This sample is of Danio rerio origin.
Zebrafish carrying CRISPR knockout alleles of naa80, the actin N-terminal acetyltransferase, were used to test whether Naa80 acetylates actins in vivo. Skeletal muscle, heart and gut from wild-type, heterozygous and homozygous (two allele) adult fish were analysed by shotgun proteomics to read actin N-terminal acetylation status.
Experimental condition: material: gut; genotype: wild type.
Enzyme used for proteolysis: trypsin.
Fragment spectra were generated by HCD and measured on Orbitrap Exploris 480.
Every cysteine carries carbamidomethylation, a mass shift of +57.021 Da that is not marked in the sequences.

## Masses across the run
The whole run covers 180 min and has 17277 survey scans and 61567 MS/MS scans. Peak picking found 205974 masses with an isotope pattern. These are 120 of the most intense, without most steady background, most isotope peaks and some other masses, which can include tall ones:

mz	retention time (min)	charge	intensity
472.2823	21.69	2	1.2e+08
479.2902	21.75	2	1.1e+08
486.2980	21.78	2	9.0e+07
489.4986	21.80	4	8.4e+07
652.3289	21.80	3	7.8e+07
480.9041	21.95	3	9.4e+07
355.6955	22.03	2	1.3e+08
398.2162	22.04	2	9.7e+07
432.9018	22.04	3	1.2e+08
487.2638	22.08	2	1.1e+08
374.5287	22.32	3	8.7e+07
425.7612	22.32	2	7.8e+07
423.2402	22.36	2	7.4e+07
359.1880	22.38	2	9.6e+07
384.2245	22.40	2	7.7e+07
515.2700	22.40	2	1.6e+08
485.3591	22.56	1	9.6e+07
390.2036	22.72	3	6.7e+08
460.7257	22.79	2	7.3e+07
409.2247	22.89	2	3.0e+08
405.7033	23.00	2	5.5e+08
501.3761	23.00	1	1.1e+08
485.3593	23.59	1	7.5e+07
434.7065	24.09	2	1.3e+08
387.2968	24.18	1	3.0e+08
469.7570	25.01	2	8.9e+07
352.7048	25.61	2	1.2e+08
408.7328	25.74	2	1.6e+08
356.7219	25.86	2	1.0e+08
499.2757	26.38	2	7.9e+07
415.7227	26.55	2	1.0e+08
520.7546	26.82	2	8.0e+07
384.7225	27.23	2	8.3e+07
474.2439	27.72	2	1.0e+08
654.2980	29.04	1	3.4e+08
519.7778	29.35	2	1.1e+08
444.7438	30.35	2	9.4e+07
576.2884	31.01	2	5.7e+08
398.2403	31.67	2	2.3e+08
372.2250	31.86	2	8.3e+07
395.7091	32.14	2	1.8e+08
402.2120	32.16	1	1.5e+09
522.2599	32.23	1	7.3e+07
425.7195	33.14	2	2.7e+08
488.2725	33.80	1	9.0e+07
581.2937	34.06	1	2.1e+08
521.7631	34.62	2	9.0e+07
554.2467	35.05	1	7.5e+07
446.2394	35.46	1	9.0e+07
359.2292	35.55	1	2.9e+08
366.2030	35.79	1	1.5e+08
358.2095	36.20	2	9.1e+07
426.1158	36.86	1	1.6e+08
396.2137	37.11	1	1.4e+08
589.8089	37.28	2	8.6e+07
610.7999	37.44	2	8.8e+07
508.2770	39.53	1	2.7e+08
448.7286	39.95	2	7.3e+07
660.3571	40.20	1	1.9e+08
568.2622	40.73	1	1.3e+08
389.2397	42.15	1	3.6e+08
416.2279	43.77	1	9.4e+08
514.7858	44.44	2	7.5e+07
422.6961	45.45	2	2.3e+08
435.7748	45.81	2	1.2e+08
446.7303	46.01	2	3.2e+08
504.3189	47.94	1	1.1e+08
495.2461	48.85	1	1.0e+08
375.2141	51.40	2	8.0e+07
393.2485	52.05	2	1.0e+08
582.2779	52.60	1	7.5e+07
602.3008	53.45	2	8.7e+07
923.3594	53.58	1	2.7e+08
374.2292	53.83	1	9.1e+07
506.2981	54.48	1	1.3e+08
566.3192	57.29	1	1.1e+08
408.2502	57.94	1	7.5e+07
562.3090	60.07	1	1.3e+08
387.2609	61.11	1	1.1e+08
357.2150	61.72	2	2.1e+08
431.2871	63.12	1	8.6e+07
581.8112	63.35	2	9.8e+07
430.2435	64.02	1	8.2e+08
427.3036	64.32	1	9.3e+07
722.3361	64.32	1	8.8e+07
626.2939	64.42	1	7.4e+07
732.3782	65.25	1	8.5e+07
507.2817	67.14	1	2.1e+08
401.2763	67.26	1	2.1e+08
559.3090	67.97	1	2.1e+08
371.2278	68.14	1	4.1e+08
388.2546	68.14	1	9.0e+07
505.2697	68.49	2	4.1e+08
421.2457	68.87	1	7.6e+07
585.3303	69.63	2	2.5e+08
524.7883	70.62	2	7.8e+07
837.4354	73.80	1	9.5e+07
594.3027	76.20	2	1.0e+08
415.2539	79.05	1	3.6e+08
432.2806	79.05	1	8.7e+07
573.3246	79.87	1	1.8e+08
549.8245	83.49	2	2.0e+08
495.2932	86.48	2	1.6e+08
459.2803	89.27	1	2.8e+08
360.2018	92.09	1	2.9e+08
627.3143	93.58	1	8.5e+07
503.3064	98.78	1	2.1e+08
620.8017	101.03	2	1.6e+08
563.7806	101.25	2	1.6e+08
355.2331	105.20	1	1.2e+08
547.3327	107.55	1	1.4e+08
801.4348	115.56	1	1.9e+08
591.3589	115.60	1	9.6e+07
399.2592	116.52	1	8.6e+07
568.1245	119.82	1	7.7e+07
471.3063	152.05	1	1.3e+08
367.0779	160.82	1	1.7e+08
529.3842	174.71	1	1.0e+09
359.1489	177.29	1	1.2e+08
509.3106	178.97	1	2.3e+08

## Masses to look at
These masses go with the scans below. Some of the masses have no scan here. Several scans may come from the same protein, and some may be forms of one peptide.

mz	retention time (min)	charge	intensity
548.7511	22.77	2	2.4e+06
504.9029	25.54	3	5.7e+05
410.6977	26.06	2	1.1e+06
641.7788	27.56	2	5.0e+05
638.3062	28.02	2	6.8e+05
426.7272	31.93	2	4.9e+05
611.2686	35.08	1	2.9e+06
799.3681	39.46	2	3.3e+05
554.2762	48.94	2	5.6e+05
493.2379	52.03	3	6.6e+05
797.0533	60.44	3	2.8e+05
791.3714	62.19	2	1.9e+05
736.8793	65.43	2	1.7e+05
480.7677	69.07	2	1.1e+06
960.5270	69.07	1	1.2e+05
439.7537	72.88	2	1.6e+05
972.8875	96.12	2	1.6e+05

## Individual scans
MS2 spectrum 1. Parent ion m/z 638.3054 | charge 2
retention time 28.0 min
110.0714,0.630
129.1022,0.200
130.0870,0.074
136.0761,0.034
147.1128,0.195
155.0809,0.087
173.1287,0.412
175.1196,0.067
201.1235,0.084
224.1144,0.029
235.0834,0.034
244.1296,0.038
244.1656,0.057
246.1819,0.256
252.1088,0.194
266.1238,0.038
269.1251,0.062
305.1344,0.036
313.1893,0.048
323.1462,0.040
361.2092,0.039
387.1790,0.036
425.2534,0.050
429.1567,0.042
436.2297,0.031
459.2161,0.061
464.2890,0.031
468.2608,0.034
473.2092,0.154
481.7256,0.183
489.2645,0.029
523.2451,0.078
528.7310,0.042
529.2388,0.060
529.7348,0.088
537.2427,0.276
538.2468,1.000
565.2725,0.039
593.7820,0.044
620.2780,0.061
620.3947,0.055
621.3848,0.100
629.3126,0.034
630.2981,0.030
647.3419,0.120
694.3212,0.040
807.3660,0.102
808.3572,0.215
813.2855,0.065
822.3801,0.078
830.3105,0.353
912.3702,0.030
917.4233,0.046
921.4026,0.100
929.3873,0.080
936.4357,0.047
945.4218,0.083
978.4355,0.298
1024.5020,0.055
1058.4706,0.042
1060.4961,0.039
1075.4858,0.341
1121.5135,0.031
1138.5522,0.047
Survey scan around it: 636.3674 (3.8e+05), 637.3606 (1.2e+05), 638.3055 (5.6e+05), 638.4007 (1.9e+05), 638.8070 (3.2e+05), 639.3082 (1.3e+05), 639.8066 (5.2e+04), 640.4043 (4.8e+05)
Best match: SLPGNCGTQDVK
Probability: 99%
Source protein: Acylamino-acid-releasing enzyme (apeh, A0AB13AHB3)
Assignments: y1-H2O = 129.1022, y1-NH3 = 130.0870, y1 = 147.1128, int. PG = 155.0809, a2 = 173.1287, b2 = 201.1235, y2 = 246.1819, int. PGN = 269.1251, y3 = 361.2092, int. PGNC = 429.1567, y4 = 489.2645, y10-H2O^2 = 529.2388, y10-NH3^2 = 529.7348, y10^2 = 538.2468, y6 = 647.3419, y7 = 807.3660, y8 = 921.4026, y9 = 978.4355, y10-NH3 = 1058.4706, y10 = 1075.4858

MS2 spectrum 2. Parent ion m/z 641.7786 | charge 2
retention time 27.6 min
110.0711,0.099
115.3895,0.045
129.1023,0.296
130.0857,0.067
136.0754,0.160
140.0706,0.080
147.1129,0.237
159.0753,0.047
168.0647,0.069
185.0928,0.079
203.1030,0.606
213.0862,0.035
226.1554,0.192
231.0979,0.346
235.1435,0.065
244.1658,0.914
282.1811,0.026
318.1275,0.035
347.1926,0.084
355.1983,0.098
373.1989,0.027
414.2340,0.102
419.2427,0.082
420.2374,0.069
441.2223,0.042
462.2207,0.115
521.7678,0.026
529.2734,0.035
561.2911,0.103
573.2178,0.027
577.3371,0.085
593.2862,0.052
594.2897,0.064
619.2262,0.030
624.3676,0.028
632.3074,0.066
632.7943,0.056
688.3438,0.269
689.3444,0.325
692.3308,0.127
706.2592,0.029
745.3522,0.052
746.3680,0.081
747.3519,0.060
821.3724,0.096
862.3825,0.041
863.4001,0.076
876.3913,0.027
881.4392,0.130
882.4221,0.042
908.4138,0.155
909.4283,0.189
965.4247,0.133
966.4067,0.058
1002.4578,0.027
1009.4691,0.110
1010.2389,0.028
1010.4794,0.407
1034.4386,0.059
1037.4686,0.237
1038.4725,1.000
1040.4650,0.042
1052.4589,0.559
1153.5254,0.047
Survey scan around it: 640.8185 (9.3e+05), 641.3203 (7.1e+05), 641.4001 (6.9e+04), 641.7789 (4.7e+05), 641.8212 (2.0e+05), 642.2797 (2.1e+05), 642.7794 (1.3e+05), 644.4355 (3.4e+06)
Best match: TESGSEMVDAEK
Probability: 99%
Source protein: Complement C3 (c3a.5, A0A8M3ALC4)
Assignments: y1-H2O = 129.1023, y1-NH3 = 130.0857, y1 = 147.1129, a2 = 203.1030, b2-H2O = 213.0862, b2 = 231.0979, b3 = 318.1275, y3 = 347.1926, y4 = 462.2207, y5 = 561.2911, b6-H2O = 573.2178, y6 = 692.3308, y7 = 821.3724, y8 = 908.4138, y9 = 965.4247, y10-H2O = 1034.4386, y10 = 1052.4589

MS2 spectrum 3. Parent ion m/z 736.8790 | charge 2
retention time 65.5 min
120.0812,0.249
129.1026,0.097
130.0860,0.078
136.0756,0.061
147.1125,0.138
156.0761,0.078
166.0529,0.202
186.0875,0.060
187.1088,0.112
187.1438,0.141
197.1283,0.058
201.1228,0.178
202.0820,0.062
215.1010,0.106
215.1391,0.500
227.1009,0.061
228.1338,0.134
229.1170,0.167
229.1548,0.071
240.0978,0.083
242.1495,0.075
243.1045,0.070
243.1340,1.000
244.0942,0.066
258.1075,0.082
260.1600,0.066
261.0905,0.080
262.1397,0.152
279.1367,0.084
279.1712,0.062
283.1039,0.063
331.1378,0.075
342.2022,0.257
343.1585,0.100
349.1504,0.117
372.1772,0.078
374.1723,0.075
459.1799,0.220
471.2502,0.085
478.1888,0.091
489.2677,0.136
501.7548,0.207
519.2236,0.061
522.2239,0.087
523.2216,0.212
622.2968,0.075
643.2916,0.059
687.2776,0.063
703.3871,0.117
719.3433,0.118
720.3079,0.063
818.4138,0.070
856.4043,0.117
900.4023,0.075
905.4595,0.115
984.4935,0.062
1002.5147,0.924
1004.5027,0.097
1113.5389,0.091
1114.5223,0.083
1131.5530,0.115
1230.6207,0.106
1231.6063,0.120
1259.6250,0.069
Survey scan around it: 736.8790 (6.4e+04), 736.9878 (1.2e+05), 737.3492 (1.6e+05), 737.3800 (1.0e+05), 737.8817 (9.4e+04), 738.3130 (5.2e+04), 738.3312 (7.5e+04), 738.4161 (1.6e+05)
Best match: LEVEPSDTIENVK
Probability: 99%
Source protein: Ubiquitin-ribosomal protein eL40 fusion protein (uba52, Q3B7P7)
Assignments: y1-H2O = 129.1026, y1-NH3 = 130.0860, y1 = 147.1125, int. EV-CO = 201.1228, a2 = 215.1391, int. EP = 227.1009, int. EV = 229.1170, y2-NH3 = 229.1548, b2 = 243.1340, int. EN = 244.0942, b3 = 342.2022, int. ENV = 343.1585, b4 = 471.2502, y4 = 489.2677, y9^2 = 501.7548, int. PSDTIE = 643.2916, y6 = 703.3871, y7 = 818.4138, y8 = 905.4595, b9 = 984.4935, y9 = 1002.5147, b10 = 1113.5389, y10-NH3 = 1114.5223, y10 = 1131.5530, y11 = 1230.6207

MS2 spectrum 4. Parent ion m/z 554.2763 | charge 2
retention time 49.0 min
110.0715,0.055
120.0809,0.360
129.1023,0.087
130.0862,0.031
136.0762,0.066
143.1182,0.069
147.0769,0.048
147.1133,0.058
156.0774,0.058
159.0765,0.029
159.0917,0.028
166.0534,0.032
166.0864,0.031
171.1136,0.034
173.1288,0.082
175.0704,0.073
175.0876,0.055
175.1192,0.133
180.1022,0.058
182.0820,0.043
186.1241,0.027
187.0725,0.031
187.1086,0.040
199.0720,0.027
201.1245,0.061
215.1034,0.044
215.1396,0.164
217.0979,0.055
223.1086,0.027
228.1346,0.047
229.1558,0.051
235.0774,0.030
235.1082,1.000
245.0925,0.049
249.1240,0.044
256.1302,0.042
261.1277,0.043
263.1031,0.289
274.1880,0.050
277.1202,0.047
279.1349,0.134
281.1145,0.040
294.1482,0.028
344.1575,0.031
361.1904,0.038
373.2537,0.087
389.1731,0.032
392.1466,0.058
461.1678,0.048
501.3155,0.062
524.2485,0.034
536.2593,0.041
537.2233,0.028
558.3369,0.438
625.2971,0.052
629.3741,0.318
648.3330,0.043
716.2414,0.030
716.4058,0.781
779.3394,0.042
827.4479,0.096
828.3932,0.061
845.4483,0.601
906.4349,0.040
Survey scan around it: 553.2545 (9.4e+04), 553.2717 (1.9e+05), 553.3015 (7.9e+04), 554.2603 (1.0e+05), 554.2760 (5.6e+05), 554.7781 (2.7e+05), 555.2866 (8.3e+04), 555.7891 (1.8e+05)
Best match: DFESAGQVVR
Probability: 99%
Source protein: Complement C3 (c3a.5, A0A8M3ALC4)
Assignments: imm(F) = 120.0809, int. SA = 159.0765, y1 = 175.1192, int. QV = 228.1346, a2 = 235.1082, b2-H2O = 245.0925, int. FE-CO = 249.1240, b2 = 263.1031, y2 = 274.1880, int. FE = 277.1202, int. SAGQ = 344.1575, y3 = 373.2537, b3 = 392.1466, b4-H2O = 461.1678, y4 = 501.3155, y5 = 558.3369, y6 = 629.3741, y7 = 716.4058, y8 = 845.4483

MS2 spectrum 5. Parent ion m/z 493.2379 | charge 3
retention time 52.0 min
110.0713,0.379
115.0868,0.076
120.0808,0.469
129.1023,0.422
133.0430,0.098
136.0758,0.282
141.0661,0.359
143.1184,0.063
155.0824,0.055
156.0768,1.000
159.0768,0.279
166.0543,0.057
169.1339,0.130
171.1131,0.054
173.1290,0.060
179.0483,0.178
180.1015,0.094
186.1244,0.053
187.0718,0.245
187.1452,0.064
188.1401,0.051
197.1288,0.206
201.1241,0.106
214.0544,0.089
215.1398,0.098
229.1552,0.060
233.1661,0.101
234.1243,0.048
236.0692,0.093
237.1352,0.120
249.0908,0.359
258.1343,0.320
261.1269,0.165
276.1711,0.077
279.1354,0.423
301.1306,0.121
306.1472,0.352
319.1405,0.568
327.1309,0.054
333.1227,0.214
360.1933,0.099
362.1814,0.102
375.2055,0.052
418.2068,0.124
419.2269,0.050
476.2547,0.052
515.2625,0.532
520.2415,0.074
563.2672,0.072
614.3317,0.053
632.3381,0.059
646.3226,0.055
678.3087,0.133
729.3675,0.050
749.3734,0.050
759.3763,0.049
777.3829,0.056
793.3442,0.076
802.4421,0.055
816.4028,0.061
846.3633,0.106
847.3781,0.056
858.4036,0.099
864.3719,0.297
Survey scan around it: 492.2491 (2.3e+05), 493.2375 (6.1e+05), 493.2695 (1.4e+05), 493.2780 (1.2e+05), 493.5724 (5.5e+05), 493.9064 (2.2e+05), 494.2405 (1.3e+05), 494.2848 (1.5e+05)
Best match: ADGTFKEDVPVYH
Probability: 99%
Source protein: Complement C3 (c3a.5, A0A8M3ALC4)
Assignments: imm(H) = 110.0713, imm(F) = 120.0808, imm(Y) = 136.0758, y1 = 156.0768, a2 = 159.0768, int. VP-CO = 169.1339, b2 = 187.0718, int. VP = 197.1288, y4^2 = 258.1343, int. FK = 276.1711, y2-H2O = 301.1306, int. GTF = 306.1472, y2 = 319.1405, b4-H2O = 327.1309, int. PVY = 360.1933, y3 = 418.2068, y4 = 515.2625, int. FKED = 520.2415, y5 = 614.3317, y11^2 = 646.3226, y6 = 729.3675, b8-H2O = 846.3633, y7 = 858.4036, b8 = 864.3719

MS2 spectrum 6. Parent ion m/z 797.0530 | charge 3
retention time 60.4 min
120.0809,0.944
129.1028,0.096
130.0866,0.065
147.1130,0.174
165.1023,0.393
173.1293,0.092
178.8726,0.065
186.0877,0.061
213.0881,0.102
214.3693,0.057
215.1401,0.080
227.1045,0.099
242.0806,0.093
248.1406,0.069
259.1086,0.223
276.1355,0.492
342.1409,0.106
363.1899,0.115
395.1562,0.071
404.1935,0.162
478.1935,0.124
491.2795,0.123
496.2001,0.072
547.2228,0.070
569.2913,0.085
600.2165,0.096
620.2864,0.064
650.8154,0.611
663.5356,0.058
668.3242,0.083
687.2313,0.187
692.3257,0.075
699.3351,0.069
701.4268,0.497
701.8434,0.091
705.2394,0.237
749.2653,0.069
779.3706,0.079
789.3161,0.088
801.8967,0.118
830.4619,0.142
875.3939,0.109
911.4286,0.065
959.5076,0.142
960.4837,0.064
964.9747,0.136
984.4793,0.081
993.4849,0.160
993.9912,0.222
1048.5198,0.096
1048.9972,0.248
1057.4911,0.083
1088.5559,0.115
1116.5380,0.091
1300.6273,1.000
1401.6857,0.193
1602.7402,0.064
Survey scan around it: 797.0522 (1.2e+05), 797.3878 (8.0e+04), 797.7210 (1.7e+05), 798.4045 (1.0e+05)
Best match: FQQGPETSLTPDEEEPIKTDK
Probability: 99%
Source protein: Acylamino-acid-releasing enzyme (apeh, A0AB13AHB3)
Assignments: imm(F) = 120.0809, y1-H2O = 129.1028, y1-NH3 = 130.0866, y1 = 147.1130, int. QG = 186.0877, int. PD = 213.0881, int. LT = 215.1401, int. PE = 227.1045, a2 = 248.1406, b2-NH3 = 259.1086, b2 = 276.1355, y3 = 363.1899, b3 = 404.1935, y4 = 491.2795, int. PDEEE = 600.2165, y11^2 = 650.8154, y12-H2O^2 = 692.3257, y6 = 701.4268, y7 = 830.4619, b8 = 875.3939, y8 = 959.5076, y17^2 = 964.9747, y18-H2O^2 = 984.4793, y18^2 = 993.4849, y18^2 M+1 = 993.9912, y19-H2O^2 = 1048.5198, y19-NH3^2 = 1048.9972, y9 = 1088.5559, y11 = 1300.6273, y12 = 1401.6857

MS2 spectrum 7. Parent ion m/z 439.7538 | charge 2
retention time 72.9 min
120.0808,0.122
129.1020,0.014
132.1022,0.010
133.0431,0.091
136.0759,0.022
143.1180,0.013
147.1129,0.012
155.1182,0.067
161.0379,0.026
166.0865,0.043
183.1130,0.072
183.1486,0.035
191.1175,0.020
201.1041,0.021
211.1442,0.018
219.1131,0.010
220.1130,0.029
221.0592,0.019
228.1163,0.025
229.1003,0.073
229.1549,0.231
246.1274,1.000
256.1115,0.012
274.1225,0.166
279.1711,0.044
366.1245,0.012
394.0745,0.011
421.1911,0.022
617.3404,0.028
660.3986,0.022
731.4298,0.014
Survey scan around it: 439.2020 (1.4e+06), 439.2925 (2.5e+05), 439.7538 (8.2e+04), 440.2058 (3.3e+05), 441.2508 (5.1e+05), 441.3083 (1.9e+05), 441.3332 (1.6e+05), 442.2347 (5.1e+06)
Best match: FAVDSVLK
Probability: 55%
Competing matches: FALEVATK - 10%; something else - 35%
Source protein: Acylamino-acid-releasing enzyme (apeh, A0AB13AHB3), if the peptide is right
Assignments, taking the likeliest candidate: imm(F) = 120.0808, y1-H2O = 129.1020, y1 = 147.1129, a2 = 191.1175, b2-H2O = 201.1041, b2 = 219.1131, y6 = 660.3986, y7 = 731.4298

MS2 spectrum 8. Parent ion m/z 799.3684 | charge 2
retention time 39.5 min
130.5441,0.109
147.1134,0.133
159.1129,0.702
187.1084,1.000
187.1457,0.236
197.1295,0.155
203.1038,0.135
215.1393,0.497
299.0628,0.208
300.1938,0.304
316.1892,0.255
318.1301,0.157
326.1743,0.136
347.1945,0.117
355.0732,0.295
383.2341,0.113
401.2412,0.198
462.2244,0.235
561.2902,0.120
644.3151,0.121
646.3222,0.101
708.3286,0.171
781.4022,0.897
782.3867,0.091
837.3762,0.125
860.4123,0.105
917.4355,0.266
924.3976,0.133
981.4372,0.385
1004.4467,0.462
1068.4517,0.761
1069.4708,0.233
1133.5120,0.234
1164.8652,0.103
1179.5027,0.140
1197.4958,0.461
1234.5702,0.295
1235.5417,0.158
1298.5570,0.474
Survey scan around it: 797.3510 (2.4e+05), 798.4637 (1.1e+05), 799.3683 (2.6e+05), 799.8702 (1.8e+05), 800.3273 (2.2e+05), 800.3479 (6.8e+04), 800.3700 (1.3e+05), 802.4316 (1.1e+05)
Against scan 2, this peptide measures about 315.18 Da heavier. Recurring here: that scan's y1, y3, y4 and y5.
Best match: SVLTESGSEM[Oxidation]VDAEK
Probability: 99%
Source protein: Complement C3 (c3a.5, A0A8M3ALC4)
Assignments: y1 = 147.1134, a2 = 159.1129, b2 = 187.1084, int. LT-CO = 187.1457, int. LT-H2O = 197.1295, int. LT = 215.1393, b3 = 300.1938, int. TES = 318.1301, y3 = 347.1945, b4-H2O = 383.2341, b4 = 401.2412, y4 = 462.2244, y5 = 561.2902, y6 = 708.3286, y7 = 837.3762, y8 = 924.3976, y9 = 981.4372, y10 = 1068.4517, y11-H2O = 1179.5027, y11 = 1197.4958, y12 = 1298.5570

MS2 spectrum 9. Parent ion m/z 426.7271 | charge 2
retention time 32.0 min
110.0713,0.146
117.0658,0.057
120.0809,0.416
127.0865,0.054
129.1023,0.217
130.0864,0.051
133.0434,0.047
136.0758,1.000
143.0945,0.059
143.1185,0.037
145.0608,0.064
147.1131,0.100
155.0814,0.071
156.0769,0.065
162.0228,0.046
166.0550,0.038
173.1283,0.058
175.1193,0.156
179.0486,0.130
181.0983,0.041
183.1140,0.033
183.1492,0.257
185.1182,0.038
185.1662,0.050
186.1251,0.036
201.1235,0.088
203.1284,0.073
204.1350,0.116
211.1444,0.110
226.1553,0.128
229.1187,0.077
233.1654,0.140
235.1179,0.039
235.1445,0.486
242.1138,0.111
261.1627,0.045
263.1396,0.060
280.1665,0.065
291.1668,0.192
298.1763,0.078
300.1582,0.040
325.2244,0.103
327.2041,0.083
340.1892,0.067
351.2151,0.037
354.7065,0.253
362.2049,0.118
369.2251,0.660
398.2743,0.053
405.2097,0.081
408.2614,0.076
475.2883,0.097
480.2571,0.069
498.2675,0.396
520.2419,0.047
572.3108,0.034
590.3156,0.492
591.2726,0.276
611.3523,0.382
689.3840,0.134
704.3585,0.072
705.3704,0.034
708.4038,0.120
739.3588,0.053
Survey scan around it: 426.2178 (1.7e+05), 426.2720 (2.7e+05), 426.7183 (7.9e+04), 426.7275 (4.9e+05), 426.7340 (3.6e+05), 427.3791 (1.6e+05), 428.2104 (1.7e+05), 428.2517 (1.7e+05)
Best match: YVDLASGK
Probability: 99%
Source protein: Acylamino-acid-releasing enzyme (apeh, A0AB13AHB3)
Assignments: y1-H2O = 129.1023, y1-NH3 = 130.0864, imm(Y) = 136.0758, y1 = 147.1131, y2-H2O = 186.1251, y2 = 204.1350, a2 = 235.1445, b2 = 263.1396, y3 = 291.1668, int. DLA = 300.1582, y4 = 362.2049, y5 = 475.2883, y6-H2O = 572.3108, y6 = 590.3156, y7 = 689.3840

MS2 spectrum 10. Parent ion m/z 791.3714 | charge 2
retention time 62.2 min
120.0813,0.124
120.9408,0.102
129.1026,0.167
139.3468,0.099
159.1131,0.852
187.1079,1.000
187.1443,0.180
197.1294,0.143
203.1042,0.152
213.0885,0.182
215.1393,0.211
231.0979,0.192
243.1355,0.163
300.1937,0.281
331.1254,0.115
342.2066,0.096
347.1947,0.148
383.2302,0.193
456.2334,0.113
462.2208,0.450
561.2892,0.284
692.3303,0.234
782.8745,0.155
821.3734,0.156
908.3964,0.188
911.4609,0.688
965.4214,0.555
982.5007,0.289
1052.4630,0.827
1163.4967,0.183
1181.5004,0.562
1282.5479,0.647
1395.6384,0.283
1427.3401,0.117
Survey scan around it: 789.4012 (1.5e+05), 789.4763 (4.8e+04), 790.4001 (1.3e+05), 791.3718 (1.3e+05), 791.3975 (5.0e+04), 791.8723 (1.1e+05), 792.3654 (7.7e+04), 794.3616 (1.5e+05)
Compared with scan 8, this peptide measures about 15.99 Da lighter. The peaks in common include that scan's b2, b3, y3, y4 and y5. Moved by the same mass: scan 8's y6 to 692.3303, y7 to 821.3734, y8 to 908.3964, y9 to 965.4214, y10 to 1052.4630.
Best match: SVLTESGSEMVDAEK
Probability: 99%
Source protein: Complement C3 (c3a.5, A0A8M3ALC4)
Assignments: y1-H2O = 129.1026, a2 = 159.1131, b2 = 187.1079, int. LT-CO = 187.1443, int. LT-H2O = 197.1294, int. TE-CO = 203.1042, int. TE-H2O = 213.0885, int. LT = 215.1393, int. TE = 231.0979, b3 = 300.1937, y3 = 347.1947, b4-H2O = 383.2302, y4 = 462.2208, y5 = 561.2892, y6 = 692.3303, y7 = 821.3734, y8 = 908.3964, y9 = 965.4214, y10 = 1052.4630, y11-H2O = 1163.4967, y11 = 1181.5004, y12 = 1282.5479, y13 = 1395.6384

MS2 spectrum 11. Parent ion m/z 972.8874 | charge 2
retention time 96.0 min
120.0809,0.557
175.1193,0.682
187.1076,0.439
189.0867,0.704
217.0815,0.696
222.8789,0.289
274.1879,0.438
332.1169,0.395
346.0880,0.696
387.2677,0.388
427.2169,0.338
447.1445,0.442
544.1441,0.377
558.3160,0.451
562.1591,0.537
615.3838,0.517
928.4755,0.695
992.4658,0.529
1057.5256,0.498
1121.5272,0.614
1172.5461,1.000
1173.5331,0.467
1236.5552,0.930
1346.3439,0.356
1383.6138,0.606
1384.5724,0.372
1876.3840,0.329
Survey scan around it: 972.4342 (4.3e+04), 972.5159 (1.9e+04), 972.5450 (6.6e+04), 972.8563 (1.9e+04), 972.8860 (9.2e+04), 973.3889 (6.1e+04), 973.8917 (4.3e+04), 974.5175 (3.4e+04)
Best match: SEDDDFDEDM[Oxidation]DDLIVR
Probability: 99%
Source protein: Complement C3 (c3a.5, A0A8M3ALC4)
Assignments: imm(F) = 120.0809, y1 = 175.1193, a2 = 189.0867, b2 = 217.0815, y2 = 274.1879, int. DDD = 346.0880, y3 = 387.2677, b4 = 447.1445, b5-H2O = 544.1441, b5 = 562.1591, y5 = 615.3838, y8-CH4SO = 928.4755, y8 = 992.4658, y9 = 1121.5272, y10-CH4SO = 1172.5461, y10 = 1236.5552, y11 = 1383.6138

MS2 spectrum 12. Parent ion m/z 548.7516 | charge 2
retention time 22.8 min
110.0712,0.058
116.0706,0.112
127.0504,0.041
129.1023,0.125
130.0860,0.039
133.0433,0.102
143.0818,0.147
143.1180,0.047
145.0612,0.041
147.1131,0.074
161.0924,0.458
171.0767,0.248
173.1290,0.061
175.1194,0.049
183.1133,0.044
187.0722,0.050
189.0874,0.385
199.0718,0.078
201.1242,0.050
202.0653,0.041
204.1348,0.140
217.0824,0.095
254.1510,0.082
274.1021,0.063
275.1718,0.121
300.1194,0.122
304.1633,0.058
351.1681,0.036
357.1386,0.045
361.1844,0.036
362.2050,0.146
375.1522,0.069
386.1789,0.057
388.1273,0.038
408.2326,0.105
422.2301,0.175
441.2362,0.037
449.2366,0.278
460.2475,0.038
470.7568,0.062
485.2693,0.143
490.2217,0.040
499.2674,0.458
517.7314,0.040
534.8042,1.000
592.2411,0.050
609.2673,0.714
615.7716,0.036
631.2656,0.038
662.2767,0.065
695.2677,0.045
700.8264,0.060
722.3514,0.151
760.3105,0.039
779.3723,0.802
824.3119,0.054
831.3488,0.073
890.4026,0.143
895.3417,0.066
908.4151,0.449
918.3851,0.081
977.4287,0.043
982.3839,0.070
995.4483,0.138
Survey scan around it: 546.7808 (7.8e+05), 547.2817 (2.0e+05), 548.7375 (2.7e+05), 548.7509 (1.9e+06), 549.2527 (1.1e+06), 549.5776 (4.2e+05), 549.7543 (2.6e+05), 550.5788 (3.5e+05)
Best match: TSEGICSSAGK
Probability: 99%
Source protein: Complement C3 (c3a.5, A0A8M3ALC4)
Assignments: y1-H2O = 129.1023, y1-NH3 = 130.0860, imm(C(cam)) = 133.0433, y1 = 147.1131, a2 = 161.0924, b2-H2O = 171.0767, int. EG = 187.0722, b2 = 189.0874, int. SE-H2O = 199.0718, y2 = 204.1348, int. SE = 217.0824, int. SEG = 274.1021, y3 = 275.1718, b3-H2O = 300.1194, b4-H2O = 357.1386, y4 = 362.2050, b4 = 375.1522, y5 = 449.2366, y6-NH3 = 592.2411, y6 = 609.2673, y7 = 722.3514, y8 = 779.3723, y9-H2O = 890.4026, y9 = 908.4151, y10-H2O = 977.4287, y10 = 995.4483

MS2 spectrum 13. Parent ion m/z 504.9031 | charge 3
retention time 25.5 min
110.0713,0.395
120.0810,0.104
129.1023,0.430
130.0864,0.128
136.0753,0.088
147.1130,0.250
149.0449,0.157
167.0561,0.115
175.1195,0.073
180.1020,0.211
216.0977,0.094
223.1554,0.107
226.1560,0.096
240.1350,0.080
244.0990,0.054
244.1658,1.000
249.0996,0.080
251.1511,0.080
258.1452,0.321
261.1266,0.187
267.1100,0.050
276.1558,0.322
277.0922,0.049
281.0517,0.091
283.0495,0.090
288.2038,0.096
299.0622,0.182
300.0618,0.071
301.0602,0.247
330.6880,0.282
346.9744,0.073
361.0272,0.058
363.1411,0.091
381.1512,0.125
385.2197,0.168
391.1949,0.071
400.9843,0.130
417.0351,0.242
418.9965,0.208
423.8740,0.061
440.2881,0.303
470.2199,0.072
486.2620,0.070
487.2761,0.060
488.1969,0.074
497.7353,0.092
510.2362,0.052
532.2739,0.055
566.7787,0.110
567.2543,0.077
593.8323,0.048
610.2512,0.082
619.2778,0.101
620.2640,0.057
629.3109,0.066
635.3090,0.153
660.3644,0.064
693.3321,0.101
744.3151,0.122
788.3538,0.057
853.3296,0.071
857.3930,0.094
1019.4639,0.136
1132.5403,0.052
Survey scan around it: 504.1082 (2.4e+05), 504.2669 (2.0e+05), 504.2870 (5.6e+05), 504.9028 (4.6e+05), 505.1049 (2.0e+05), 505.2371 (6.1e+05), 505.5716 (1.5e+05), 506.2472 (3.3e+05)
Best match: NEHIDEDLRDEK
Probability: 99%
Source protein: Complement C3 (c3a.5, A0A8M3ALC4)
Assignments: imm(H) = 110.0713, y1-H2O = 129.1023, y1-NH3 = 130.0864, y1 = 147.1130, a2 = 216.0977, y2-H2O = 258.1452, y2 = 276.1558, y5^2 = 330.6880, b3-H2O = 363.1411, b3 = 381.1512, int. DLR = 385.2197, y10^3 = 423.8740, y8^2 = 510.2362, y9^2 = 566.7787, b10^2 = 619.2778, y10^2 = 635.3090, y5 = 660.3644, b7 = 853.3296, y8 = 1019.4639, y9 = 1132.5403

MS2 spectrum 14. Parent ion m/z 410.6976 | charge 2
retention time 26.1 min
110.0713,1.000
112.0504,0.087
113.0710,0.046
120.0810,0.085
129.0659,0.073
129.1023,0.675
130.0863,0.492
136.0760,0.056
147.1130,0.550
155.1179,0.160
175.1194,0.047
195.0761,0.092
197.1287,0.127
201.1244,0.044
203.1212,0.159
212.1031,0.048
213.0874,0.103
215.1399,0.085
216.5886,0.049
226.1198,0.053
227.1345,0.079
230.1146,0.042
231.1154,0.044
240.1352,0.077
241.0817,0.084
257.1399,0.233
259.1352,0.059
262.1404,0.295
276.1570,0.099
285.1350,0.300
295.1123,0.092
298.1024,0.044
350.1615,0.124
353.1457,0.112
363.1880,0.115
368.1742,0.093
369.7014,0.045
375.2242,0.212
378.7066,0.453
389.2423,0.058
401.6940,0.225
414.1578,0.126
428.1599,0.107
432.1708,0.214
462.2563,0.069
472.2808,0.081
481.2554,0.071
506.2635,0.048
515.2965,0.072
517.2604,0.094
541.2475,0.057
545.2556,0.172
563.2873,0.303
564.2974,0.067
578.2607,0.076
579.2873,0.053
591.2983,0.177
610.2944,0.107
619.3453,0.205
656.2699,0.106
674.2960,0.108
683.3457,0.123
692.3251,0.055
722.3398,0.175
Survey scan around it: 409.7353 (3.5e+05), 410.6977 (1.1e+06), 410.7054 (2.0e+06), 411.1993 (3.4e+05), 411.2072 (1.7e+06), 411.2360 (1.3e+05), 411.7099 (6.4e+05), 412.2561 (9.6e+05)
Best match: QEGMLDK
Probability: 98%
Source protein: Chromosomal protein D1 (si:ch211-288g17.3, A3KPI6)
Assignments: y1-H2O = 129.1023, y1-NH3 = 130.0863, y1 = 147.1130, a2 = 230.1146, b2-NH3 = 241.0817, y2 = 262.1404, b3-NH3 = 298.1024, y3 = 375.2242, p-H2O^2 = 401.6940, b4-H2O = 428.1599, y4 = 506.2635, b5-H2O = 541.2475, y5 = 563.2873, b6-H2O = 656.2699, y6 = 692.3251

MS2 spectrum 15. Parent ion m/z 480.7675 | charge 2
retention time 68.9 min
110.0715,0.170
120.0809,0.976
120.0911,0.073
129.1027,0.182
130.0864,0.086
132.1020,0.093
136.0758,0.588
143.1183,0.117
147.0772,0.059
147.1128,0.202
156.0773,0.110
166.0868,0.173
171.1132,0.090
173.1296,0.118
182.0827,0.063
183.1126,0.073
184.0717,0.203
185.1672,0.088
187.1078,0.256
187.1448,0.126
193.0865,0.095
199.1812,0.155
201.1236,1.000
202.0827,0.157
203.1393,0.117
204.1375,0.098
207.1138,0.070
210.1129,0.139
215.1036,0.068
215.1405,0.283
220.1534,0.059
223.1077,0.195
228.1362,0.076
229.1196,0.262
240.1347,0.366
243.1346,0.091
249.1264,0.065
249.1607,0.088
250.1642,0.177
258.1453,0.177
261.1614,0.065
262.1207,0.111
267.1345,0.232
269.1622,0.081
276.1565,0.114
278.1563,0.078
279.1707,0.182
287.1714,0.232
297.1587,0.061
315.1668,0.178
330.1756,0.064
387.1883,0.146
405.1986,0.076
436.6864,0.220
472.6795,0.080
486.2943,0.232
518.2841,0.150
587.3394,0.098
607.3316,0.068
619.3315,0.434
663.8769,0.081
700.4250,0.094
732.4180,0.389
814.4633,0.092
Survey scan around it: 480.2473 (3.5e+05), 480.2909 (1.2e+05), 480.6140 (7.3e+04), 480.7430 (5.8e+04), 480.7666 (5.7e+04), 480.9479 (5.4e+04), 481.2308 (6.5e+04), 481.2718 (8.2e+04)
Best match: DLITIEEK
Probability: 99%
Source protein: Complement C3 (c3a.5, A0A8M3ALC4)
Assignments: y1-H2O = 129.1027, y1-NH3 = 130.0864, y1 = 147.1128, a2 = 201.1236, b2 = 229.1196, y2-H2O = 258.1453, y2 = 276.1565, y3-H2O = 387.1883, y3 = 405.1986, y4 = 518.2841, y5 = 619.3315, y6 = 732.4180

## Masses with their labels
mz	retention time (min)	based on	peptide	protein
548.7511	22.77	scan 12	TSEGICSSAGK	c3a.5
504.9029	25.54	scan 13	NEHIDEDLRDEK	c3a.5
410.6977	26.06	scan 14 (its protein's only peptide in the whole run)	QEGMLDK	si:ch211-288g17.3 (rests on one peptide)
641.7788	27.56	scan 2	TESGSEMVDAEK	c3a.5
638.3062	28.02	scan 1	SLPGNCGTQDVK	apeh
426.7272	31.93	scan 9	YVDLASGK	apeh
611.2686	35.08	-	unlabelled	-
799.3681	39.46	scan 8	SVLTESGSEM[Oxidation]VDAEK	c3a.5
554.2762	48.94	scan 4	DFESAGQVVR	c3a.5
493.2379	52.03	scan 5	ADGTFKEDVPVYH	c3a.5
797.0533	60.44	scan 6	FQQGPETSLTPDEEEPIKTDK	apeh
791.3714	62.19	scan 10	SVLTESGSEMVDAEK	c3a.5
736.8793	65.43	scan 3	LEVEPSDTIENVK	uba52
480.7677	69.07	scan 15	DLITIEEK	c3a.5
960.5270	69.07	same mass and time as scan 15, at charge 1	DLITIEEK	c3a.5
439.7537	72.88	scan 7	FAVDSVLK (uncertain)	apeh, if the peptide is right
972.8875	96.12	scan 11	SEDDDFDEDM[Oxidation]DDLIVR	c3a.5

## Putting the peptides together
- Scans 1, 6 and 9: 3 peptides of Acylamino-acid-releasing enzyme (apeh, A0AB13AHB3). These scans cover residues 190-210, 298-305 and 564-575 of its 746 residues. Scan 7 may belong here too.
- Scans 2, 4, 5, 8, 10, 11, 12, 13 and 15: 8 peptides of Complement C3 (c3a.5, A0A8M3ALC4). These scans cover residues 350-364, 760-775, 883-893, 1103-1110, 1126-1138, 1256-1265 and 1529-1540 of its 1668 residues.